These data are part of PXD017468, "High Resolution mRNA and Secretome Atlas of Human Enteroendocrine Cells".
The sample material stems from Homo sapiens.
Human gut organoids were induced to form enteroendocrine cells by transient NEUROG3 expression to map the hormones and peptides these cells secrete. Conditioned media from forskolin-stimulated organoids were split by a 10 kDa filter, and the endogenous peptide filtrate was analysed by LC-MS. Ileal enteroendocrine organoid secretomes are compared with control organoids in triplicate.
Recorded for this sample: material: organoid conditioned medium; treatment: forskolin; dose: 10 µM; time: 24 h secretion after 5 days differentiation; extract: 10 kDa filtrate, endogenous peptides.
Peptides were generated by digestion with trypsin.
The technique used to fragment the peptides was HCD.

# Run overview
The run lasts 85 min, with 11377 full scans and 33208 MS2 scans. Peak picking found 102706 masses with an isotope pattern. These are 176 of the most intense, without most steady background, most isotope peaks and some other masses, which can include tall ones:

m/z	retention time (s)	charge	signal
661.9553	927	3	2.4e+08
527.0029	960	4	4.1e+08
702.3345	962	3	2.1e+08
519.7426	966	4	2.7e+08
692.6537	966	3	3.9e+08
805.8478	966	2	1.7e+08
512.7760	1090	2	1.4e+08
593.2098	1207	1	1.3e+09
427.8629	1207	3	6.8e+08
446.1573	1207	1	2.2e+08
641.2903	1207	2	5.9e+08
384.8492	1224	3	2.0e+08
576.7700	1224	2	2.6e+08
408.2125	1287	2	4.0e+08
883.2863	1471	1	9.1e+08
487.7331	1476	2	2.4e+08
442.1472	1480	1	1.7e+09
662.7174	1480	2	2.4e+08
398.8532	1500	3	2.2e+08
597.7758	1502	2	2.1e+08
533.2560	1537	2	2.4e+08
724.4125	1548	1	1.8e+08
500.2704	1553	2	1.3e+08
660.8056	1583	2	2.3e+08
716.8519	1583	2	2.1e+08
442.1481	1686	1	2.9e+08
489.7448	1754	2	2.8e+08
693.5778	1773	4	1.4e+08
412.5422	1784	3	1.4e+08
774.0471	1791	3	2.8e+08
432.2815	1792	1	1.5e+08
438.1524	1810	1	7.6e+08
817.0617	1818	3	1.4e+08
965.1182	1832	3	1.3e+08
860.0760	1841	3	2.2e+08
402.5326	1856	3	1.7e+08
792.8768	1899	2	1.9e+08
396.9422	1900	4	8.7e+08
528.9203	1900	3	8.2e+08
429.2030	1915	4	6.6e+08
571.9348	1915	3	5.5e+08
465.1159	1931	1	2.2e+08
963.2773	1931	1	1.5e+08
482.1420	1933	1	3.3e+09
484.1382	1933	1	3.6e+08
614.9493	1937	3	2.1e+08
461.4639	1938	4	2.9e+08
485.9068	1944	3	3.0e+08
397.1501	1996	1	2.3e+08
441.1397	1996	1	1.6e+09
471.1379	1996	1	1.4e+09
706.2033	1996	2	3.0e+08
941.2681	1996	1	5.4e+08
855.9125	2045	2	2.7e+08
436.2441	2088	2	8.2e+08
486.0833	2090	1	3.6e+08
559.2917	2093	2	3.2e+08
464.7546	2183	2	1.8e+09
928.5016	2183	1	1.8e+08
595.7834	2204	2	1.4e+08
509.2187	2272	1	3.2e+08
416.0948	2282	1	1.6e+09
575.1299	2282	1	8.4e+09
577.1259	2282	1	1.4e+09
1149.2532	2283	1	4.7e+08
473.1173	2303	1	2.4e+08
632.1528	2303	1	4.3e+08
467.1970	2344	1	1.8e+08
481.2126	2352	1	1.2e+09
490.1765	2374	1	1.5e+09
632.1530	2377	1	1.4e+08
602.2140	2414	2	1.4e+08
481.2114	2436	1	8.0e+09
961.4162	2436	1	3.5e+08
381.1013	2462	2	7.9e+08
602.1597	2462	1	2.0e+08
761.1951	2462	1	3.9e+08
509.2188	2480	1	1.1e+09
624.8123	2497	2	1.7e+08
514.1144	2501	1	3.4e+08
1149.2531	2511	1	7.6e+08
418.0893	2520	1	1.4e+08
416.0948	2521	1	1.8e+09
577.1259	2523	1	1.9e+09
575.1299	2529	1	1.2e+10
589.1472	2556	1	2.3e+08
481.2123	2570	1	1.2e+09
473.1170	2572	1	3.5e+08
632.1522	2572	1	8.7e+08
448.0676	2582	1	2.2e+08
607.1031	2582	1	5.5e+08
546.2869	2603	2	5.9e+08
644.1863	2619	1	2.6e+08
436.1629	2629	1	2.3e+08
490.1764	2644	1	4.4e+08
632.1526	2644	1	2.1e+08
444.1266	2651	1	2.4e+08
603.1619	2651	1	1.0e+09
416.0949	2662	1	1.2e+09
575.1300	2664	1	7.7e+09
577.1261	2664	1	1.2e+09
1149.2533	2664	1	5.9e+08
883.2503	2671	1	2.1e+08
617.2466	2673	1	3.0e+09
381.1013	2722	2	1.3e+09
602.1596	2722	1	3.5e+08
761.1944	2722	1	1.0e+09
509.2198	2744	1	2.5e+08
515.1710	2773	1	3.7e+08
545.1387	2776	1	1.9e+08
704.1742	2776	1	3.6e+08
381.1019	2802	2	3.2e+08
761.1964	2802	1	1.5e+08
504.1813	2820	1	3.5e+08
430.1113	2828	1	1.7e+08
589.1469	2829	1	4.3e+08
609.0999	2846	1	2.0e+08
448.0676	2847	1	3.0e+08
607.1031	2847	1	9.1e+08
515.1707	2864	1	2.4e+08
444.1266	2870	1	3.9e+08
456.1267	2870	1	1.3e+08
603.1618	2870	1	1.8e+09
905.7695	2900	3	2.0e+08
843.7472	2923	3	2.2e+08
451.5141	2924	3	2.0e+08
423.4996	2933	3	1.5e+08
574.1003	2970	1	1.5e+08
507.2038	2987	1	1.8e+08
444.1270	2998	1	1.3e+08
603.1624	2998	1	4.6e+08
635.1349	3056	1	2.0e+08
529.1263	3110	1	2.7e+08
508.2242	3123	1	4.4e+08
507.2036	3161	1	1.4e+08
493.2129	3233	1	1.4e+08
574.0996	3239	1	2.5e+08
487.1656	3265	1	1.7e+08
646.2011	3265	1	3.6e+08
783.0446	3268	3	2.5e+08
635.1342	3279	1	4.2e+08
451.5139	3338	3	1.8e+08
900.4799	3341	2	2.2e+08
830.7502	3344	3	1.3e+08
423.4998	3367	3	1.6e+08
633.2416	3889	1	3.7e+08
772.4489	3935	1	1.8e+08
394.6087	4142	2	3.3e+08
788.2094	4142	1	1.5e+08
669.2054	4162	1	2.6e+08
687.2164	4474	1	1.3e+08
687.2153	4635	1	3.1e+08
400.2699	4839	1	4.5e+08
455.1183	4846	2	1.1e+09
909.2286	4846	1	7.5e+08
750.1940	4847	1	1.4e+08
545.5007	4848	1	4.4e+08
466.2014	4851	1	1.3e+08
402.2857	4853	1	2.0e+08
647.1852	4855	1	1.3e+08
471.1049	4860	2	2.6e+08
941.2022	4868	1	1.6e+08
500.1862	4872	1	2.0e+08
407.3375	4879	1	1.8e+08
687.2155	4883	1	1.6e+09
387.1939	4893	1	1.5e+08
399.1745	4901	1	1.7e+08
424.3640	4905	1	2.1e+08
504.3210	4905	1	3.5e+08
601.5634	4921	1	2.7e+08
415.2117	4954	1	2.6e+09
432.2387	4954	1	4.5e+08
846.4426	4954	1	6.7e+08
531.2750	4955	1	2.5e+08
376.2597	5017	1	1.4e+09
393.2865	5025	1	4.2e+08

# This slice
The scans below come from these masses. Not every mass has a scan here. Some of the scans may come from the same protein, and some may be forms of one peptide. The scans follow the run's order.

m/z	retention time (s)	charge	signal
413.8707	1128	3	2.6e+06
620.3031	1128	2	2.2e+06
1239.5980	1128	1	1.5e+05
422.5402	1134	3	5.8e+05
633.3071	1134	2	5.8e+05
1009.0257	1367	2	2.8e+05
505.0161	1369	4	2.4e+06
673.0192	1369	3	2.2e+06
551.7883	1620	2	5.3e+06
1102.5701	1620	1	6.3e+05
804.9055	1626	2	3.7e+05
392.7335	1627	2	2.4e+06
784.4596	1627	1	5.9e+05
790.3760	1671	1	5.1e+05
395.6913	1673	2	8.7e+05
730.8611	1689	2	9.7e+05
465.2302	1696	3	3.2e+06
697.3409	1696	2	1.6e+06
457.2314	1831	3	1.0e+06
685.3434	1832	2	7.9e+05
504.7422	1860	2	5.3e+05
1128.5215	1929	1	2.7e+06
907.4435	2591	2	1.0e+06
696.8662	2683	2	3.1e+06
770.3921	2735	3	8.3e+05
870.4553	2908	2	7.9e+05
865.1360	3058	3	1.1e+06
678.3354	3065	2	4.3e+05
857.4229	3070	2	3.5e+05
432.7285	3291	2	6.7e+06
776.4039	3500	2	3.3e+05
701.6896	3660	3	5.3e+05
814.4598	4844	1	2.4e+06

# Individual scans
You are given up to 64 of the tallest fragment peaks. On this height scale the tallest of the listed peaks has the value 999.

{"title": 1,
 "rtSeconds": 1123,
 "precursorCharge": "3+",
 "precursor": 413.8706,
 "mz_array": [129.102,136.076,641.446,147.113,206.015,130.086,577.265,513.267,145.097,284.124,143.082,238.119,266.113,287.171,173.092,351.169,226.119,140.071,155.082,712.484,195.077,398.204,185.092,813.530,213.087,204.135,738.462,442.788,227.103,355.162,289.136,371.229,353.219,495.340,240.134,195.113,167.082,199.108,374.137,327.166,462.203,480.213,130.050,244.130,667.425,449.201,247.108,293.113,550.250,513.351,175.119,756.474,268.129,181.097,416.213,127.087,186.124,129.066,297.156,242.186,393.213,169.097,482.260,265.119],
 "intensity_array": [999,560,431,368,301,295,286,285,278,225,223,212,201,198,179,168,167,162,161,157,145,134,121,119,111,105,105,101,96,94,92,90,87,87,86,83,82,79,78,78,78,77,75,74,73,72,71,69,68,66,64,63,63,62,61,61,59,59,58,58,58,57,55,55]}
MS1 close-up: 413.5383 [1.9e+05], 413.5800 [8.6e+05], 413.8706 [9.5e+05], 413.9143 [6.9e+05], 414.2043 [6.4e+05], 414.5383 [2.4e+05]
Call: LKEYEPEM[+15.9949]GK (99%)
Protein: Sarcoplasmic/endoplasmic reticulum calcium ATPase 1 (ATP2A1, O14983) (or a close relative)
Interpreted peaks: [(147.113, "y1"), (204.135, "y2"), (351.169, "y3"), (480.213, "y4"), (577.265, "y5"), (289.136, "y5²⁺"), (242.186, "b2"), (371.229, "b3"), (129.102, "y1-H2O"), (130.086, "y1-NH3"), (186.124, "y2-H2O"), (287.171, "y3-CH4SO"), (416.213, "y4-CH4SO"), (462.203, "y4-H2O"), (513.267, "y5-CH4SO"), (353.219, "b3-H2O"), (374.137, "internal PEM[+15.9949]"), (550.250, "internal KEYE"), (136.076, "Y immonium")]

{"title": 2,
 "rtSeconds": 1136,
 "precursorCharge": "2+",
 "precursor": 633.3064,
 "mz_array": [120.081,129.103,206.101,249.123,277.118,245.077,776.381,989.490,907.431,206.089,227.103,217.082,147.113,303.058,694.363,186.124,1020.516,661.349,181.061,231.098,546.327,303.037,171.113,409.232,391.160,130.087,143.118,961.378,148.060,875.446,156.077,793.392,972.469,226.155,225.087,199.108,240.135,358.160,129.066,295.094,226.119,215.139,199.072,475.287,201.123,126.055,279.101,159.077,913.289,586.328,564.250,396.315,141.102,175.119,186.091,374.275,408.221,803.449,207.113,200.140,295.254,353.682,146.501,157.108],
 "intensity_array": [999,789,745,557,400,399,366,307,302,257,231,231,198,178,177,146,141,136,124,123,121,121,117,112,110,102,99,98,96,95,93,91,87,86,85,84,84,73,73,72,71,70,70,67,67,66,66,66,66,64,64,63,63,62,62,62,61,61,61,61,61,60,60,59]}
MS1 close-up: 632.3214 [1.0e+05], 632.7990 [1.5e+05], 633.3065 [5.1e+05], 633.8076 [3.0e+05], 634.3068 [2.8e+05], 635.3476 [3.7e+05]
Call: FENVDDAKEAK (99%)
Protein: Transformer-2 protein homolog beta (TRA2B, P62995)
Interpreted peaks: [(147.113, "y1"), (475.287, "y4"), (546.327, "y5"), (661.349, "y6"), (776.381, "y7"), (875.446, "y8"), (989.490, "y9"), (277.118, "b2"), (391.160, "b3"), (129.103, "y1-H2O"), (130.087, "y1-NH3"), (200.140, "y2-H2O"), (201.123, "y2-NH3"), (972.469, "y9-NH3"), (249.123, "a2"), (120.081, "F immonium")]

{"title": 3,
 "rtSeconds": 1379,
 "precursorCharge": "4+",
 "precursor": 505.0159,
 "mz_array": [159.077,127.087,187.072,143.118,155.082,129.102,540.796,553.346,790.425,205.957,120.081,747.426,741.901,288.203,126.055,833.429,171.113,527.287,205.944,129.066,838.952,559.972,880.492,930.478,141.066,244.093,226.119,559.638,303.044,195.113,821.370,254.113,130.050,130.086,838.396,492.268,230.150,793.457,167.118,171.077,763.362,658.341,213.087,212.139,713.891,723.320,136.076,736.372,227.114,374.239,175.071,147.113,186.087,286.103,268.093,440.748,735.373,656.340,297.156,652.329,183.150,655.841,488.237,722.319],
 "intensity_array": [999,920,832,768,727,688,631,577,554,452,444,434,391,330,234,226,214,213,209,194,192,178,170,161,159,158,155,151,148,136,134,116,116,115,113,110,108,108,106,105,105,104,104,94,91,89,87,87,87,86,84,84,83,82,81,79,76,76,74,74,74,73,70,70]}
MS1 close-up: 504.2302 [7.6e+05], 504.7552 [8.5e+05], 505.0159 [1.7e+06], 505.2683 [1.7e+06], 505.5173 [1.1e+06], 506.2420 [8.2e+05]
Call: DAGPPPGAAPRPADGHPRPLA (90%)
Protein: Beta-1,3-N-acetylglucosaminyltransferase lunatic fringe (LFNG, Q8NES3)
Interpreted peaks: [(553.346, "y5"), (747.426, "y7"), (741.901, "y15²⁺"), (790.425, "y16²⁺"), (527.287, "y16³⁺"), (838.952, "y17²⁺"), (559.638, "y17³⁺"), (187.072, "b2"), (244.093, "b3"), (159.077, "a2"), (226.119, "internal AGP"), (297.156, "internal PGAA"), (559.972, "y17³⁺+i")]

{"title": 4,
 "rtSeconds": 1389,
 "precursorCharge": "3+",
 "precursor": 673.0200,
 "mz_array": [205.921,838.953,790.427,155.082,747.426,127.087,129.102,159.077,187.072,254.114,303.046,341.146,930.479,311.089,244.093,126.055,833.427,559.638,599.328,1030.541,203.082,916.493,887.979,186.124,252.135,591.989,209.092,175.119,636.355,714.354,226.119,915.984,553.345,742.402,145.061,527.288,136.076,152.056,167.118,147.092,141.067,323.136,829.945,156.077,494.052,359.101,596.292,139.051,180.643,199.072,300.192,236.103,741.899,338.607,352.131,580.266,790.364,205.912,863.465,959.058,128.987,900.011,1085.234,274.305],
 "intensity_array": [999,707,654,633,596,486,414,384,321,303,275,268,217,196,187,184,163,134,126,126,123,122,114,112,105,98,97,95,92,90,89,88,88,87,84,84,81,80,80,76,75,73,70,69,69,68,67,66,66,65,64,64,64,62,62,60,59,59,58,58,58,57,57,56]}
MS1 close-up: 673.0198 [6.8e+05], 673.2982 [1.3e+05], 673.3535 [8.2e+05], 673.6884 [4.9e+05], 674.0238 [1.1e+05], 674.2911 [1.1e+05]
The same neutral mass as scan 3, in a different charge state and at about the same time. The peaks in common include scan 3's b2, b3, y5, y7, y15²⁺, y16²⁺ and y17²⁺.
Call: DAGPPPGAAPRPADGHPRPLA (90%)
Protein: Beta-1,3-N-acetylglucosaminyltransferase lunatic fringe (LFNG, Q8NES3)
Interpreted peaks: [(300.192, "y3"), (553.345, "y5"), (747.426, "y7"), (1030.541, "y10"), (741.899, "y15²⁺"), (790.427, "y16²⁺"), (838.953, "y17²⁺"), (591.989, "y18³⁺"), (915.984, "y19²⁺"), (187.072, "b2"), (244.093, "b3"), (341.146, "b4"), (829.945, "y17-H2O²⁺"), (323.136, "b4-H2O"), (159.077, "a2"), (226.119, "internal AGP"), (252.135, "internal GPP"), (742.402, "y15²⁺+i"), (916.493, "y19²⁺+i")]

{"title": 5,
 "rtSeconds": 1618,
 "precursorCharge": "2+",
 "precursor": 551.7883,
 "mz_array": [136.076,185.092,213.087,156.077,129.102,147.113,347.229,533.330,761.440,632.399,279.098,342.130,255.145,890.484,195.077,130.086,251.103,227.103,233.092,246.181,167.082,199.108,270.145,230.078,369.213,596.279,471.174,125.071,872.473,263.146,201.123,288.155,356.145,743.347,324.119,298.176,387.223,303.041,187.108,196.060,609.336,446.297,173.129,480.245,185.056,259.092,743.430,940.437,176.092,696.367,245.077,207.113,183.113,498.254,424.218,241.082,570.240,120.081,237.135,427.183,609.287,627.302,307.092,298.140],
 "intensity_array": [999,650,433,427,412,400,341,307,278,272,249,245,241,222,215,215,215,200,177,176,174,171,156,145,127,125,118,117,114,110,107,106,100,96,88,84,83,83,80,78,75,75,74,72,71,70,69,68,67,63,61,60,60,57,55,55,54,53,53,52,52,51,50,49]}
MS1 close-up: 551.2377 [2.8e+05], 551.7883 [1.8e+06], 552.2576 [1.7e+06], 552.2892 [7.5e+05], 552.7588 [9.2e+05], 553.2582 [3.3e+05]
Call: DPEEVSVTVK (99%)
Protein: Clathrin heavy chain 1 (CLTC, Q00610)
Interpreted peaks: [(147.113, "y1"), (246.181, "y2"), (347.229, "y3"), (446.297, "y4"), (533.330, "y5"), (632.399, "y6"), (761.440, "y7"), (890.484, "y8"), (213.087, "b2"), (342.130, "b3"), (471.174, "b4"), (570.240, "b5"), (129.102, "y1-H2O"), (130.086, "y1-NH3"), (743.430, "y7-H2O"), (872.473, "y8-H2O"), (195.077, "b2-H2O"), (324.119, "b3-H2O"), (185.092, "a2"), (173.129, "internal VT-CO"), (183.113, "internal VT-H2O"), (187.108, "internal VS"), (199.108, "internal PE-CO"), (201.123, "internal VT"), (227.103, "internal PE"), (241.082, "internal EE-H2O"), (259.092, "internal EE"), (270.145, "internal SVT-H2O"), (288.155, "internal SVT"), (356.145, "internal PEE"), (387.223, "internal VSVT")]

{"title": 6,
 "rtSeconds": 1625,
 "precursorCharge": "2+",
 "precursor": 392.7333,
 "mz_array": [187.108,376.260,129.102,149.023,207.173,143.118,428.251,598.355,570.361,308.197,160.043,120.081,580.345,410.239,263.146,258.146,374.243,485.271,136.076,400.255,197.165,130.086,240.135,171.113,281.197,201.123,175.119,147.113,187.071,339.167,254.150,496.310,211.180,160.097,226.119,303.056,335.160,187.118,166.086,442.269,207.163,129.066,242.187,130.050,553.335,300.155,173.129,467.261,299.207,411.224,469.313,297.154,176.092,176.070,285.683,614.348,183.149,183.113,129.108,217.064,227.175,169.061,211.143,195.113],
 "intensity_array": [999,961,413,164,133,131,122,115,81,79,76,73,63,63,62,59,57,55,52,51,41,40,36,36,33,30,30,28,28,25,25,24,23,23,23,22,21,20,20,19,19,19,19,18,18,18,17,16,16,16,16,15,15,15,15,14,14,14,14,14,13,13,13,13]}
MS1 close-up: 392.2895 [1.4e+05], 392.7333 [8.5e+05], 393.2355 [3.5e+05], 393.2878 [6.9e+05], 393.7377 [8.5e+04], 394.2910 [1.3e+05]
Call: GLKEGIPA (95%)
Protein: Elongation factor 2 (EEF2, P13639)
Interpreted peaks: [(187.108, "y2"), (614.348, "y6"), (171.113, "b2"), (299.207, "b3"), (428.251, "b4"), (485.271, "b5"), (598.355, "b6"), (281.197, "b3-H2O"), (410.239, "b4-H2O"), (411.224, "b4-NH3"), (467.261, "b5-H2O"), (580.345, "b6-H2O"), (143.118, "a2"), (400.255, "a4"), (570.361, "a6"), (300.155, "internal EGI")]

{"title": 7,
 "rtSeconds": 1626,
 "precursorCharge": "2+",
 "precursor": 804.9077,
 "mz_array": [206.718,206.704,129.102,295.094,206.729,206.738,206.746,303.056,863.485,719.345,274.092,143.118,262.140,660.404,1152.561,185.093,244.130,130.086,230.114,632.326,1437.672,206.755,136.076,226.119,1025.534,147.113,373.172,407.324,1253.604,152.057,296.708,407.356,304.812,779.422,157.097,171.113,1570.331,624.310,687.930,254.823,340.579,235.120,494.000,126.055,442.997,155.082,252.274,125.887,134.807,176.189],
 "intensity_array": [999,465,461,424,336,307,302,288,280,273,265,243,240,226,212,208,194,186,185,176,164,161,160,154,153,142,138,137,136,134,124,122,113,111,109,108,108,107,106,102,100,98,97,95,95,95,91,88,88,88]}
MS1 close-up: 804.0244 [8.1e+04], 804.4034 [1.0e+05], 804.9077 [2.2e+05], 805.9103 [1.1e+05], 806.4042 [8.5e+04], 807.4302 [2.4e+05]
Call: GLPSTYNKDLQEDK with an M+1 precursor (90%)
Protein: Argininosuccinate lyase (ASL, P04424)
Interpreted peaks: [(147.113, "y1"), (262.140, "y2"), (632.326, "y5"), (1152.561, "y9"), (1253.604, "y10"), (719.345, "y12²⁺"), (171.113, "b2"), (129.102, "y1-H2O"), (130.086, "y1-NH3"), (244.130, "y2-H2O"), (373.172, "y3-H2O"), (143.118, "a2"), (136.076, "Y immonium")]

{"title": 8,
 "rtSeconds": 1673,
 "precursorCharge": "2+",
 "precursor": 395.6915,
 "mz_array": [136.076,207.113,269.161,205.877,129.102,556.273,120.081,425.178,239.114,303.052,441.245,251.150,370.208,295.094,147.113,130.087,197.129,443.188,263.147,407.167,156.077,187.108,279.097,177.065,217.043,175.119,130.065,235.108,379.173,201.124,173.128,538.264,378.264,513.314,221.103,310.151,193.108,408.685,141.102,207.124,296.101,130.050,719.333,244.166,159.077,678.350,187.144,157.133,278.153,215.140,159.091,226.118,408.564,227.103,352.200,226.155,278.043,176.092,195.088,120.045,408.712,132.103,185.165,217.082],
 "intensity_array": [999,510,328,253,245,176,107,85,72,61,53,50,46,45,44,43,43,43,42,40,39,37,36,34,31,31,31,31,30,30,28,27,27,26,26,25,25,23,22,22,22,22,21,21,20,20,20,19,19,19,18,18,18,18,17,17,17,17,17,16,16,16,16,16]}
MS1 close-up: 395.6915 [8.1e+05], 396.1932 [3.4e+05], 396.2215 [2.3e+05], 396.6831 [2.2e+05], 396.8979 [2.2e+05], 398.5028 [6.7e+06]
Call: AYDATHL (99%)
Protein: S-formylglutathione hydrolase (ESD, P10768)
Interpreted peaks: [(132.103, "y1"), (269.161, "y2"), (370.208, "y3"), (441.245, "y4"), (556.273, "y5"), (719.333, "y6"), (235.108, "b2"), (251.150, "y2-H2O"), (352.200, "y3-H2O"), (538.264, "y5-H2O"), (207.113, "a2"), (221.103, "internal TH-H2O"), (239.114, "internal TH"), (279.097, "internal YD"), (310.151, "internal ATH"), (425.178, "internal DATH"), (136.076, "Y immonium")]

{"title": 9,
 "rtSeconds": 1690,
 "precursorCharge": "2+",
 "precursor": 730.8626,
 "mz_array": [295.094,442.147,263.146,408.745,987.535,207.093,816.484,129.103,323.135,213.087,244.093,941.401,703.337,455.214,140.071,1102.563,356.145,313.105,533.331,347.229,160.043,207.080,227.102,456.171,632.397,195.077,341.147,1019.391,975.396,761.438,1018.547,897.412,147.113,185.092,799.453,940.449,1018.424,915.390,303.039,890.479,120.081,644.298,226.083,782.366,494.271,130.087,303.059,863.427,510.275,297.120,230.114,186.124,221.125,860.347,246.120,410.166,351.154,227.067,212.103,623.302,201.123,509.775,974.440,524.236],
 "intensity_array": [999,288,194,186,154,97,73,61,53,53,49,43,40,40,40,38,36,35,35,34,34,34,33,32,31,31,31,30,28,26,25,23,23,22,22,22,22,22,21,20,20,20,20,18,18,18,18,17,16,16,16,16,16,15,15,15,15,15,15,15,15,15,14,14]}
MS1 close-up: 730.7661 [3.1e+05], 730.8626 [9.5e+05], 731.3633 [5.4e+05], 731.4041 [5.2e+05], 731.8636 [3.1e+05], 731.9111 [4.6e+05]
Against scan 5, this peptide measures about 358.15 Da heavier. Recurring here: that scan's y1, y3, y5, y6, y7 and y8.
Call: ETQDPEEVSVTVK (90%)
Protein: Clathrin heavy chain 1 (CLTC, Q00610)
Interpreted peaks: [(147.113, "y1"), (347.229, "y3"), (533.331, "y5"), (632.397, "y6"), (761.438, "y7"), (890.479, "y8"), (987.535, "y9"), (494.271, "y9²⁺"), (1102.563, "y10"), (129.103, "y1-H2O"), (130.087, "y1-NH3"), (213.087, "b2-H2O"), (341.147, "b3-H2O"), (456.171, "b4-H2O")]

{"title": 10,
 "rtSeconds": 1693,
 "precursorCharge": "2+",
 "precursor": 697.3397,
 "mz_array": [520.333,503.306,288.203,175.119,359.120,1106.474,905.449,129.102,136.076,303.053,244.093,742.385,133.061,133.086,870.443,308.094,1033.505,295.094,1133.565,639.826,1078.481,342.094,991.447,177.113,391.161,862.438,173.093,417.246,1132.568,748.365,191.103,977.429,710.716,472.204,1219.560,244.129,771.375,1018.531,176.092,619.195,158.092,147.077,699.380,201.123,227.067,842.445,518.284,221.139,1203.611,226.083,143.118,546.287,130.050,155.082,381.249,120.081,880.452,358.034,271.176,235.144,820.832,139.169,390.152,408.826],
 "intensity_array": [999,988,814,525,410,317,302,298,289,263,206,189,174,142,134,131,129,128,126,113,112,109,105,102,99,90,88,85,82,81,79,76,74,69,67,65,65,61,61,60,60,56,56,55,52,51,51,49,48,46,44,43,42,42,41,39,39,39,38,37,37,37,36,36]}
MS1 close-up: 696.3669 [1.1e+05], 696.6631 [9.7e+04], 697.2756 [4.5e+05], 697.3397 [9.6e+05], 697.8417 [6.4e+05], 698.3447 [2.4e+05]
Call: DQDIYGREELR (99%)
Protein: Serpin H1 (SERPINH1, P50454)
Interpreted peaks: [(175.119, "y1"), (288.203, "y2"), (417.246, "y3"), (546.287, "y4"), (518.284, "y8²⁺"), (639.826, "y10²⁺"), (244.093, "b2"), (359.120, "b3"), (472.204, "b4"), (977.429, "b8"), (1106.474, "b9"), (1219.560, "b10"), (158.092, "y1-NH3"), (271.176, "y2-NH3"), (742.385, "y6-NH3"), (905.449, "y7-NH3"), (1018.531, "y8-NH3"), (1132.568, "y9-H2O"), (1133.565, "y9-NH3"), (226.083, "b2-H2O"), (227.067, "b2-NH3"), (342.094, "b3-NH3"), (1078.481, "a9"), (136.076, "Y immonium")]

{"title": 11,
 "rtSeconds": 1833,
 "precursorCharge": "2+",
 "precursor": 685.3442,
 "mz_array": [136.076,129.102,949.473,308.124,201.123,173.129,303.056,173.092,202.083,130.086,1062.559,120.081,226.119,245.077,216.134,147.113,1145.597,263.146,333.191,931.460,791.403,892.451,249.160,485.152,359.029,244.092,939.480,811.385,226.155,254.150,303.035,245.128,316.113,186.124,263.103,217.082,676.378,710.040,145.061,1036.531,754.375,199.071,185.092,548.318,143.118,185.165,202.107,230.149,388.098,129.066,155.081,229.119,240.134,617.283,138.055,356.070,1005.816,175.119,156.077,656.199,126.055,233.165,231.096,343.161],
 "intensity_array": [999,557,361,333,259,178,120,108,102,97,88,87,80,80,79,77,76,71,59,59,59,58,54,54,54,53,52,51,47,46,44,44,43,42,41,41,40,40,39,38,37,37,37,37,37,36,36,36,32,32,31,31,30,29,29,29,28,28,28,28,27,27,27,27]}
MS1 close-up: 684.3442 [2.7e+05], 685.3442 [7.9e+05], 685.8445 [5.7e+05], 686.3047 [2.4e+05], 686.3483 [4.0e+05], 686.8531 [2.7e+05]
Call: SGYLGTDQSKWK (99%)
Protein: S-formylglutathione hydrolase (ESD, P10768)
Interpreted peaks: [(147.113, "y1"), (333.191, "y2"), (548.318, "y4"), (676.378, "y5"), (791.403, "y6"), (892.451, "y7"), (949.473, "y8"), (1062.559, "y9"), (145.061, "b2"), (308.124, "b3"), (129.102, "y1-H2O"), (130.086, "y1-NH3"), (931.460, "y8-H2O"), (199.071, "internal TD-H2O"), (216.134, "internal SK"), (217.082, "internal TD"), (244.092, "internal DQ"), (136.076, "Y immonium")]

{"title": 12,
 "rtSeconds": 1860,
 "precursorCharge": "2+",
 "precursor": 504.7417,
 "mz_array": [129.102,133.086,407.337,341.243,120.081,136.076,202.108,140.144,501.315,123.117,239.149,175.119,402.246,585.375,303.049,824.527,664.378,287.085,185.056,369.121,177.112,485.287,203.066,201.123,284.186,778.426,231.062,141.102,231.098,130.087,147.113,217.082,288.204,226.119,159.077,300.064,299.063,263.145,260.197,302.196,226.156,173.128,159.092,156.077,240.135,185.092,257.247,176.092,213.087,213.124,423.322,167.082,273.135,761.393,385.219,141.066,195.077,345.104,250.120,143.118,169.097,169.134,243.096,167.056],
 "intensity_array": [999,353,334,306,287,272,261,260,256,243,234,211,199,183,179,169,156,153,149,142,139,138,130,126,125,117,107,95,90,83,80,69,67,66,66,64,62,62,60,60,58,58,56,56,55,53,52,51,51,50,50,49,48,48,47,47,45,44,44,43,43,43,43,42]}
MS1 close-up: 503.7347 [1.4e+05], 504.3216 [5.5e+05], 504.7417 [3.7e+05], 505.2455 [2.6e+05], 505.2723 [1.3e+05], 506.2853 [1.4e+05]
Call: DDNYVNLR (99%)
Protein: Beta-1,3-N-acetylglucosaminyltransferase lunatic fringe (LFNG, Q8NES3)
Interpreted peaks: [(175.119, "y1"), (288.204, "y2"), (402.246, "y3"), (501.315, "y4"), (664.378, "y5"), (778.426, "y6"), (231.062, "b2"), (345.104, "b3"), (385.219, "y3-NH3"), (761.393, "y6-NH3"), (203.066, "a2"), (136.076, "Y immonium")]

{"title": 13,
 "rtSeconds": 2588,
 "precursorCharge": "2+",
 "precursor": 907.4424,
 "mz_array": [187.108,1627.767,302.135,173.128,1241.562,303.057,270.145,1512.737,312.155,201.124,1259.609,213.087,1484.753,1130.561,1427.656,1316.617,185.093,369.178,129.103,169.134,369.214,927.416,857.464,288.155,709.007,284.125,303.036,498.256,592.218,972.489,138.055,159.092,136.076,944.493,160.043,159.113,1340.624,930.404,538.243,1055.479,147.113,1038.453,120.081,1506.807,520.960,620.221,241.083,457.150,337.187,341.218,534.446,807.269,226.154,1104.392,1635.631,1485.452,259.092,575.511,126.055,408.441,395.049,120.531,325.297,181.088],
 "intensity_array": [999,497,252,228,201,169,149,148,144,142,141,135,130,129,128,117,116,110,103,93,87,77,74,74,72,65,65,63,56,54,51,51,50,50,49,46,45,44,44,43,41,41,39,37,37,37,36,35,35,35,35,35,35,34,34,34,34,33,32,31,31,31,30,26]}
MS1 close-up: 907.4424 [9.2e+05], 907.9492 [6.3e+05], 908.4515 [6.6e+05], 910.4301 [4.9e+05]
Call: SLSVWQRSGEEGPVDPA (99%)
Protein: Promotilin (MLN, P12872)
Interpreted peaks: [(187.108, "y2"), (302.135, "y3"), (498.256, "y5"), (1427.656, "y13"), (201.124, "b2"), (288.155, "b3"), (857.464, "b7"), (944.493, "b8"), (1130.561, "b10"), (1259.609, "b11"), (1316.617, "b12"), (1512.737, "b14"), (1627.767, "b15"), (284.125, "y3-H2O"), (270.145, "b3-H2O"), (369.214, "b4-H2O"), (173.128, "a2"), (1484.753, "a14"), (185.093, "internal DP-CO"), (213.087, "internal DP"), (241.083, "internal EE-H2O"), (259.092, "internal EE"), (312.155, "internal PVD"), (369.178, "internal GPVD"), (159.092, "W immonium")]

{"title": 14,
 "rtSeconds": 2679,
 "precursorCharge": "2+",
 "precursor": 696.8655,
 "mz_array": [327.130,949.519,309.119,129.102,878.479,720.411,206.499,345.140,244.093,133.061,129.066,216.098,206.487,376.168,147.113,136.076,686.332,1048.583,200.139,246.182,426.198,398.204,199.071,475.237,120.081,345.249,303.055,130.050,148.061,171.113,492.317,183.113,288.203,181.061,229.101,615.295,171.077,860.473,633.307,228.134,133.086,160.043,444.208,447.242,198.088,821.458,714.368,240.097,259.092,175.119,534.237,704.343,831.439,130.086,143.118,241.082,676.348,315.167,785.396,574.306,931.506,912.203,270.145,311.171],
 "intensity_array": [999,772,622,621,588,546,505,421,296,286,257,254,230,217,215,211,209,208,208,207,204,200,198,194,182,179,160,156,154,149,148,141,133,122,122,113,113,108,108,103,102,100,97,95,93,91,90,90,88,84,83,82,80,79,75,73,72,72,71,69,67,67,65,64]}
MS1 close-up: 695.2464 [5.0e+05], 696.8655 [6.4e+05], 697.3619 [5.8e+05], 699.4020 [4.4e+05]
Call: ESQVAGTPMFVVK (99%)
Protein: Elongation factor 2 (EEF2, P13639)
Interpreted peaks: [(147.113, "y1"), (246.182, "y2"), (345.249, "y3"), (492.317, "y4"), (720.411, "y6"), (821.458, "y7"), (878.479, "y8"), (949.519, "y9"), (1048.583, "y10"), (345.140, "b3"), (444.208, "b4"), (129.102, "y1-H2O"), (130.086, "y1-NH3"), (860.473, "y8-H2O"), (931.506, "y9-H2O"), (199.071, "b2-H2O"), (327.130, "b3-H2O"), (426.198, "b4-H2O"), (129.066, "internal AG"), (143.118, "internal VA-CO"), (171.113, "internal VA"), (198.088, "internal SQ-H2O"), (200.139, "internal QV-CO"), (216.098, "internal SQ"), (228.134, "internal QV"), (229.101, "internal PM"), (315.167, "internal SQV"), (376.168, "internal PMF"), (475.237, "internal PMFV"), (574.306, "internal PMFVV"), (120.081, "F immonium")]

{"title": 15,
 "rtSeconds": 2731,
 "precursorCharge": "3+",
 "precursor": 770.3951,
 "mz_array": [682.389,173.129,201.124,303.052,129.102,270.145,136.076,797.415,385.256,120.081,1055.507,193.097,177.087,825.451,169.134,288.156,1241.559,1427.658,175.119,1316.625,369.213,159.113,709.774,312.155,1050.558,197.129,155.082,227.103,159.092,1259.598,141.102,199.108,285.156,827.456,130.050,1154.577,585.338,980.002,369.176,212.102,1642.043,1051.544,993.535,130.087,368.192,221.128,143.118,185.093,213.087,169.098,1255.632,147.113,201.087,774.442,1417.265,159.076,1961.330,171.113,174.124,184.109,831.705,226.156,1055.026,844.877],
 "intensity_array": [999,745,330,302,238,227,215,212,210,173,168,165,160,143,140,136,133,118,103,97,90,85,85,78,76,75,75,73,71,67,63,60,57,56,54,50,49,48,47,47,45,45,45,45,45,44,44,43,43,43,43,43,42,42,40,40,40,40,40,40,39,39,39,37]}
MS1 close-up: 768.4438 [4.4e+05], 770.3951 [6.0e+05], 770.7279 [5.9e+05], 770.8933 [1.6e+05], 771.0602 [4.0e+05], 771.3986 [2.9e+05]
Compared with scan 13, this peptide measures about 495.29 Da heavier. The peaks in common include scan 13's b2, b3, b11 and b12. Shifted by that mass: scan 13's y2 to 682.389 (y6 here), y3 to 797.415 (y7 here), y5 to 993.535 (y9 here).
Call: SLSVWQRSGEEGPVDPAEPIR (90%)
Protein: Promotilin (MLN, P12872)
Interpreted peaks: [(175.119, "y1"), (385.256, "y3"), (585.338, "y5"), (682.389, "y6"), (797.415, "y7"), (993.535, "y9"), (1050.558, "y10"), (1055.026, "y19²⁺"), (201.124, "b2"), (288.156, "b3"), (1259.598, "b11"), (1316.625, "b12"), (270.145, "b3-H2O"), (369.213, "b4-H2O"), (173.129, "a2"), (141.102, "internal PA-CO"), (155.082, "internal GP"), (169.098, "internal PA"), (169.134, "internal PV-CO"), (185.093, "internal DP-CO"), (197.129, "internal PV"), (199.108, "internal EP-CO"), (201.087, "internal AE"), (213.087, "internal DP"), (227.103, "internal EP"), (312.155, "internal PVD"), (369.176, "internal GPVD"), (159.092, "W immonium")]

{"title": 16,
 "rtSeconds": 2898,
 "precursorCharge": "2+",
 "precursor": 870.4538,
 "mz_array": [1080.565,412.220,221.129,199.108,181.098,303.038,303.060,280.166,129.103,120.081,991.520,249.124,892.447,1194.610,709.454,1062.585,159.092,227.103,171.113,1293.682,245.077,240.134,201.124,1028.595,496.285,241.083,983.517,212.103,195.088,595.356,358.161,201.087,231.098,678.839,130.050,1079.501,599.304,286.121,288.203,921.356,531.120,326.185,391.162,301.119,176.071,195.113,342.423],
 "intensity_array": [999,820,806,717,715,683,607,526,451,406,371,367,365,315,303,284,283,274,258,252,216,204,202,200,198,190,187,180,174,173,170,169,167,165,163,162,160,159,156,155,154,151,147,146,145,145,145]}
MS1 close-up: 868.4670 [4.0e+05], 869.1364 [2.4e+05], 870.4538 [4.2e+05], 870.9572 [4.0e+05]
Call: TFPTVNPTTGEVIGHVA (99%)
Protein: Aldehyde dehydrogenase X, mitochondrial (ALDH1B1, P30837)
Interpreted peaks: [(326.185, "y3"), (496.285, "y5"), (595.356, "y6"), (983.517, "y10"), (1080.565, "y11"), (1194.610, "y12"), (1293.682, "y13"), (249.124, "b2"), (171.113, "y2-H2O"), (221.129, "a2"), (412.220, "internal PTVN"), (120.081, "F immonium")]

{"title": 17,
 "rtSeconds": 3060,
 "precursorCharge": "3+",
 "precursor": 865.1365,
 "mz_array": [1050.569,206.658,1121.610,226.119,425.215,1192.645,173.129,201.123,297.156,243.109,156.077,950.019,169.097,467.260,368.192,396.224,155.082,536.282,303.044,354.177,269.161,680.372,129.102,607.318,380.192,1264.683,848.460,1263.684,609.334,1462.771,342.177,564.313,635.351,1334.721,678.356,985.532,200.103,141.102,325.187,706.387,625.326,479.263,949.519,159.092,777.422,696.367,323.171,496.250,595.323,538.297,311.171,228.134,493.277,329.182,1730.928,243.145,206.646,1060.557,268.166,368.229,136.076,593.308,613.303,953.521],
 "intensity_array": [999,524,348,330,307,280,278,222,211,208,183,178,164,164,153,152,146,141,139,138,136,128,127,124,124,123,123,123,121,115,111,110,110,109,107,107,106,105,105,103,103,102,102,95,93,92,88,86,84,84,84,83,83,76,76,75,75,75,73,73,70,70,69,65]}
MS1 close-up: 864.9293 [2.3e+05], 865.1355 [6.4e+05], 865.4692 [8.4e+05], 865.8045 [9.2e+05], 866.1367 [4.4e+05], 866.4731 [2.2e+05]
Call: SLAGPAGAAPAPGLGAAAAAPGALVRDVHS (90%)
Protein: Beta-1,3-N-acetylglucosaminyltransferase lunatic fringe (LFNG, Q8NES3)
Interpreted peaks: [(243.109, "y2"), (342.177, "y3"), (613.303, "y5"), (953.521, "y9"), (1050.569, "y10"), (1121.610, "y11"), (1192.645, "y12"), (1263.684, "y13"), (1334.721, "y14"), (1462.771, "y16"), (949.519, "y21²⁺"), (201.123, "b2"), (329.182, "b4"), (625.326, "b8"), (696.367, "b9"), (311.171, "b4-H2O"), (479.263, "b6-H2O"), (536.282, "b7-H2O"), (607.318, "b8-H2O"), (678.356, "b9-H2O"), (173.129, "a2"), (141.102, "internal PA-CO"), (155.082, "internal GP"), (169.097, "internal PA"), (200.103, "internal AGA"), (226.119, "internal AGP"), (228.134, "internal GLG"), (268.166, "internal PGL"), (297.156, "internal AGPA"), (323.171, "internal PAPG"), (325.187, "internal PGLG"), (368.192, "internal PAGAA"), (396.224, "internal PGLGA"), (467.260, "internal PGLGAA"), (493.277, "internal PAPGLG"), (950.019, "y21²⁺+i"), (1264.683, "y13+i")]

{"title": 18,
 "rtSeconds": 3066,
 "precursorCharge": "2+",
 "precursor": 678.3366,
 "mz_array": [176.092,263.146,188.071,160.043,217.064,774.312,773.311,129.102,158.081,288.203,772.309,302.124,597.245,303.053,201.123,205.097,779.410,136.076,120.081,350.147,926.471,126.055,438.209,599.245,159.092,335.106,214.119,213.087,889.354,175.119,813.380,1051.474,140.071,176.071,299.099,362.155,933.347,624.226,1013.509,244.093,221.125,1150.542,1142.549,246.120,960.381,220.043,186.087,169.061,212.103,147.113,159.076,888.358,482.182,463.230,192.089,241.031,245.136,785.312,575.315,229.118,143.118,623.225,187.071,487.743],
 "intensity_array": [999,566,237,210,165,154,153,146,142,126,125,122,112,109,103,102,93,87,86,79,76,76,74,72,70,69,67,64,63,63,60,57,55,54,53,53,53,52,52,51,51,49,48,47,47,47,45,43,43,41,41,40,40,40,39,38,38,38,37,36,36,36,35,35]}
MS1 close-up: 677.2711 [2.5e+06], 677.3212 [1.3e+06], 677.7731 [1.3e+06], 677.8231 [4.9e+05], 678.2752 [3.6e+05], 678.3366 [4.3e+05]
Call: VNESFGFTADLR (90%)
Protein: Elongation factor 2 (EEF2, P13639)
Interpreted peaks: [(175.119, "y1"), (288.203, "y2"), (575.315, "y5"), (779.410, "y7"), (926.471, "y8"), (1013.509, "y9"), (1142.549, "y10"), (214.119, "b2"), (120.081, "F immonium")]

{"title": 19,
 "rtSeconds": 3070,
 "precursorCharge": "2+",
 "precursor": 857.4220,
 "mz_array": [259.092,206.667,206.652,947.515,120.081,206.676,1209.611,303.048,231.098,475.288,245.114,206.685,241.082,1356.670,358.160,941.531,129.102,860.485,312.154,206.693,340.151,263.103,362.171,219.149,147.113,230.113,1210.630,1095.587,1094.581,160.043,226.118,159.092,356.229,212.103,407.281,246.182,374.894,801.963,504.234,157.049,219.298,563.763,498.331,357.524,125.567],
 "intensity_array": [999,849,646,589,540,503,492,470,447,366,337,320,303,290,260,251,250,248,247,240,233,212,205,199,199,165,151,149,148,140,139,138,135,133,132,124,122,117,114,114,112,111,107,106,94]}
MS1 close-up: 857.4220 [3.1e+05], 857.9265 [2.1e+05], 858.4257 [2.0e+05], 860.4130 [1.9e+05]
Call: EEVFDFSSGQITQVK (99%)
Protein: Exportin-1 (XPO1, O14980)
Interpreted peaks: [(147.113, "y1"), (246.182, "y2"), (475.288, "y4"), (860.485, "y8"), (947.515, "y9"), (1094.581, "y10"), (1209.611, "y11"), (1356.670, "y12"), (259.092, "b2"), (358.160, "b3"), (129.102, "y1-H2O"), (356.229, "y3-H2O"), (241.082, "b2-H2O"), (340.151, "b3-H2O"), (231.098, "a2"), (212.103, "internal TQ-H2O"), (230.113, "internal TQ"), (263.103, "internal FD"), (362.171, "internal VFD"), (120.081, "F immonium"), (1095.587, "y10+i")]

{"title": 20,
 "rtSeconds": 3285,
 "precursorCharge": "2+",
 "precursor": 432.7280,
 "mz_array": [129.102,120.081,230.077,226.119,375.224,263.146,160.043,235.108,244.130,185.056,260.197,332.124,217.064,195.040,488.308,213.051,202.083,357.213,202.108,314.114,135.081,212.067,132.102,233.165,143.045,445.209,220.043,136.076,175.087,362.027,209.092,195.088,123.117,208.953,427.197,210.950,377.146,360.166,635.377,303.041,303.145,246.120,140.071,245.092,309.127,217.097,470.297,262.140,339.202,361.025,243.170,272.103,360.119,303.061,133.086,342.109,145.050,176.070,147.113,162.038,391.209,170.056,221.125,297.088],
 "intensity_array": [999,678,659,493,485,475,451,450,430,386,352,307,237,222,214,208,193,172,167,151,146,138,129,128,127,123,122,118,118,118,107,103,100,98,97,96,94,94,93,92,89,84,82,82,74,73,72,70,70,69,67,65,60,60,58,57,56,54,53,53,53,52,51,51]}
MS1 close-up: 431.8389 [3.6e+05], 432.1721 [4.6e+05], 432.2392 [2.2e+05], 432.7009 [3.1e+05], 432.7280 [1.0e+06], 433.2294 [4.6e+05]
Call: DNFLDKL (98%)
Protein: Elongation factor 2 (EEF2, P13639)
Interpreted peaks: [(132.102, "y1"), (260.197, "y2"), (375.224, "y3"), (488.308, "y4"), (635.377, "y5"), (230.077, "b2"), (377.146, "b3"), (243.170, "y2-NH3"), (357.213, "y3-H2O"), (470.297, "y4-H2O"), (212.067, "b2-H2O"), (213.051, "b2-NH3"), (360.119, "b3-NH3"), (202.083, "a2"), (120.081, "F immonium")]

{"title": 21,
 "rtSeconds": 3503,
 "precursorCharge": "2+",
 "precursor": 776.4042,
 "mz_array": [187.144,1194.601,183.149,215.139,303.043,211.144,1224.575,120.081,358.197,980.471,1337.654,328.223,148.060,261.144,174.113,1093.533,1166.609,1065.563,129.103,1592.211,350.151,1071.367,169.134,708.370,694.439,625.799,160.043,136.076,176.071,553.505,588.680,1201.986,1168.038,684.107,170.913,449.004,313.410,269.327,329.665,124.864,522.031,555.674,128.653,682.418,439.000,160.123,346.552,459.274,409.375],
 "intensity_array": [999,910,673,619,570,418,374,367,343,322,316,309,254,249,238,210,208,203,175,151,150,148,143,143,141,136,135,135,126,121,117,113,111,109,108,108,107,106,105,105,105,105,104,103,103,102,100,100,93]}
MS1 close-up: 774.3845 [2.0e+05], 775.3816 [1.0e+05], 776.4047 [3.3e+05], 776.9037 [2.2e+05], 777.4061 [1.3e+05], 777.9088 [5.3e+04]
Call: TILMMGRYVEPIE (99%)
Protein: Elongation factor 2 (EEF2, P13639)
Interpreted peaks: [(148.060, "y1"), (261.144, "y2"), (358.197, "y3"), (1093.533, "y9"), (1224.575, "y10"), (1337.654, "y11"), (215.139, "b2"), (328.223, "b3"), (1065.563, "b9"), (1194.601, "b10"), (187.144, "a2"), (1166.609, "a10"), (183.149, "internal PI-CO"), (211.144, "internal PI"), (136.076, "Y immonium")]

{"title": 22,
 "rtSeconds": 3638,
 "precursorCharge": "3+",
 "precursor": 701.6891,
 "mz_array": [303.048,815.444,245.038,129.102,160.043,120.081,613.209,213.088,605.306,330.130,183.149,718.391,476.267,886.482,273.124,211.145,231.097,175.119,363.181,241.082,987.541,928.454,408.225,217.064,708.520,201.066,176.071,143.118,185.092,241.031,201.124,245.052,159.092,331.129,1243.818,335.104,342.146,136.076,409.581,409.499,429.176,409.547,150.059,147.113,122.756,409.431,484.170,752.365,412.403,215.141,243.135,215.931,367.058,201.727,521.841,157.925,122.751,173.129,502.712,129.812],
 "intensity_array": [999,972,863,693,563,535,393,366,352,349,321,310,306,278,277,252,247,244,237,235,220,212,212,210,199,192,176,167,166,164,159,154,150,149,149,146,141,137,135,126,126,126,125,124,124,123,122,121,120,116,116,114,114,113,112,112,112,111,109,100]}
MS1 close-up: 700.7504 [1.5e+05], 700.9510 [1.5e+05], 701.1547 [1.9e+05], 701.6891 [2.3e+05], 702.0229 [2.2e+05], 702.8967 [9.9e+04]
Call: EEENEMIKLTAPLEIGMR (90%)
Protein: Promotilin (MLN, P12872)
Interpreted peaks: [(175.119, "y1"), (363.181, "y3"), (476.267, "y4"), (605.306, "y5"), (718.391, "y6"), (815.444, "y7"), (408.225, "y7²⁺"), (886.482, "y8"), (241.082, "b2-H2O"), (484.170, "b4-H2O"), (613.209, "b5-H2O"), (231.097, "a2")]

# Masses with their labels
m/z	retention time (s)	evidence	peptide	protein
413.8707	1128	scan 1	LKEYEPEM[+15.9949]GK	ATP2A1 (or a close relative)
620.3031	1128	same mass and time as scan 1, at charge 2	LKEYEPEM[+15.9949]GK	ATP2A1 (or a close relative)
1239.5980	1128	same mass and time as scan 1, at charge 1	LKEYEPEM[+15.9949]GK	ATP2A1 (or a close relative)
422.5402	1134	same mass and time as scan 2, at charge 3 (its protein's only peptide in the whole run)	FENVDDAKEAK	TRA2B (rests on one peptide)
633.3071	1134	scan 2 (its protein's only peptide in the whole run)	FENVDDAKEAK	TRA2B (rests on one peptide)
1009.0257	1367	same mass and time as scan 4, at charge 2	DAGPPPGAAPRPADGHPRPLA	LFNG
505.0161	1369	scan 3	DAGPPPGAAPRPADGHPRPLA	LFNG
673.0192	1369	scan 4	DAGPPPGAAPRPADGHPRPLA	LFNG
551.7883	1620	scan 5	DPEEVSVTVK	CLTC
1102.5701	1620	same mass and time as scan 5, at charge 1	DPEEVSVTVK	CLTC
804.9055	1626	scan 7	GLPSTYNKDLQEDK with an M+1 precursor	ASL
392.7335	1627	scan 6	GLKEGIPA	EEF2
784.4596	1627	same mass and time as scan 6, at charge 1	GLKEGIPA	EEF2
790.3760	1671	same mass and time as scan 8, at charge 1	AYDATHL	ESD
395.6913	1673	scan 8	AYDATHL	ESD
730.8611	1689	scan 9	ETQDPEEVSVTVK	CLTC
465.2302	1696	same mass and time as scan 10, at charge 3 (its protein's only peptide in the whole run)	DQDIYGREELR	SERPINH1 (rests on one peptide)
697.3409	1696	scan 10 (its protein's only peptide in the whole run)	DQDIYGREELR	SERPINH1 (rests on one peptide)
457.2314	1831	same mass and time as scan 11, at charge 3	SGYLGTDQSKWK	ESD
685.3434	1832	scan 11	SGYLGTDQSKWK	ESD
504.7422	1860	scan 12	DDNYVNLR	LFNG
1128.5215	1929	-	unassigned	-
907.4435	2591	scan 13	SLSVWQRSGEEGPVDPA	MLN
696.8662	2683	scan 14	ESQVAGTPMFVVK	EEF2
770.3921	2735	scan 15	SLSVWQRSGEEGPVDPAEPIR	MLN
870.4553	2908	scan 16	TFPTVNPTTGEVIGHVA	ALDH1B1
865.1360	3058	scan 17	SLAGPAGAAPAPGLGAAAAAPGALVRDVHS	LFNG
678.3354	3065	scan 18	VNESFGFTADLR	EEF2
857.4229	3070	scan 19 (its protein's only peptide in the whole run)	EEVFDFSSGQITQVK	XPO1 (rests on one peptide)
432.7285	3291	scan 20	DNFLDKL	EEF2
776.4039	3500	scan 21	TILMMGRYVEPIE	EEF2
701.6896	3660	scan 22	EEENEMIKLTAPLEIGMR	MLN
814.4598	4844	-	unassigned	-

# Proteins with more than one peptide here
- Scans 3, 4, 12 and 17: 3 peptides of Beta-1,3-N-acetylglucosaminyltransferase lunatic fringe (LFNG, Q8NES3). These scans cover residues 44-73, 87-107 and 201-208 of its 379 residues.
- Scans 5 and 9: 2 peptides of Clathrin heavy chain 1 (CLTC, Q00610). These scans cover residues 981-993 of its 1675 residues.
- Scans 6, 14, 18, 20 and 21: 5 peptides of Elongation factor 2 (EEF2, P13639). These scans cover residues 450-462, 773-785, 790-801, 843-850 and 852-858 of its 858 residues.
- Scans 8 and 11: 2 peptides of S-formylglutathione hydrolase (ESD, P10768). These scans cover residues 189-207 of its 282 residues.
- Scans 13, 15 and 22: 3 peptides of Promotilin (MLN, P12872). These scans cover residues 50-88 of its 115 residues.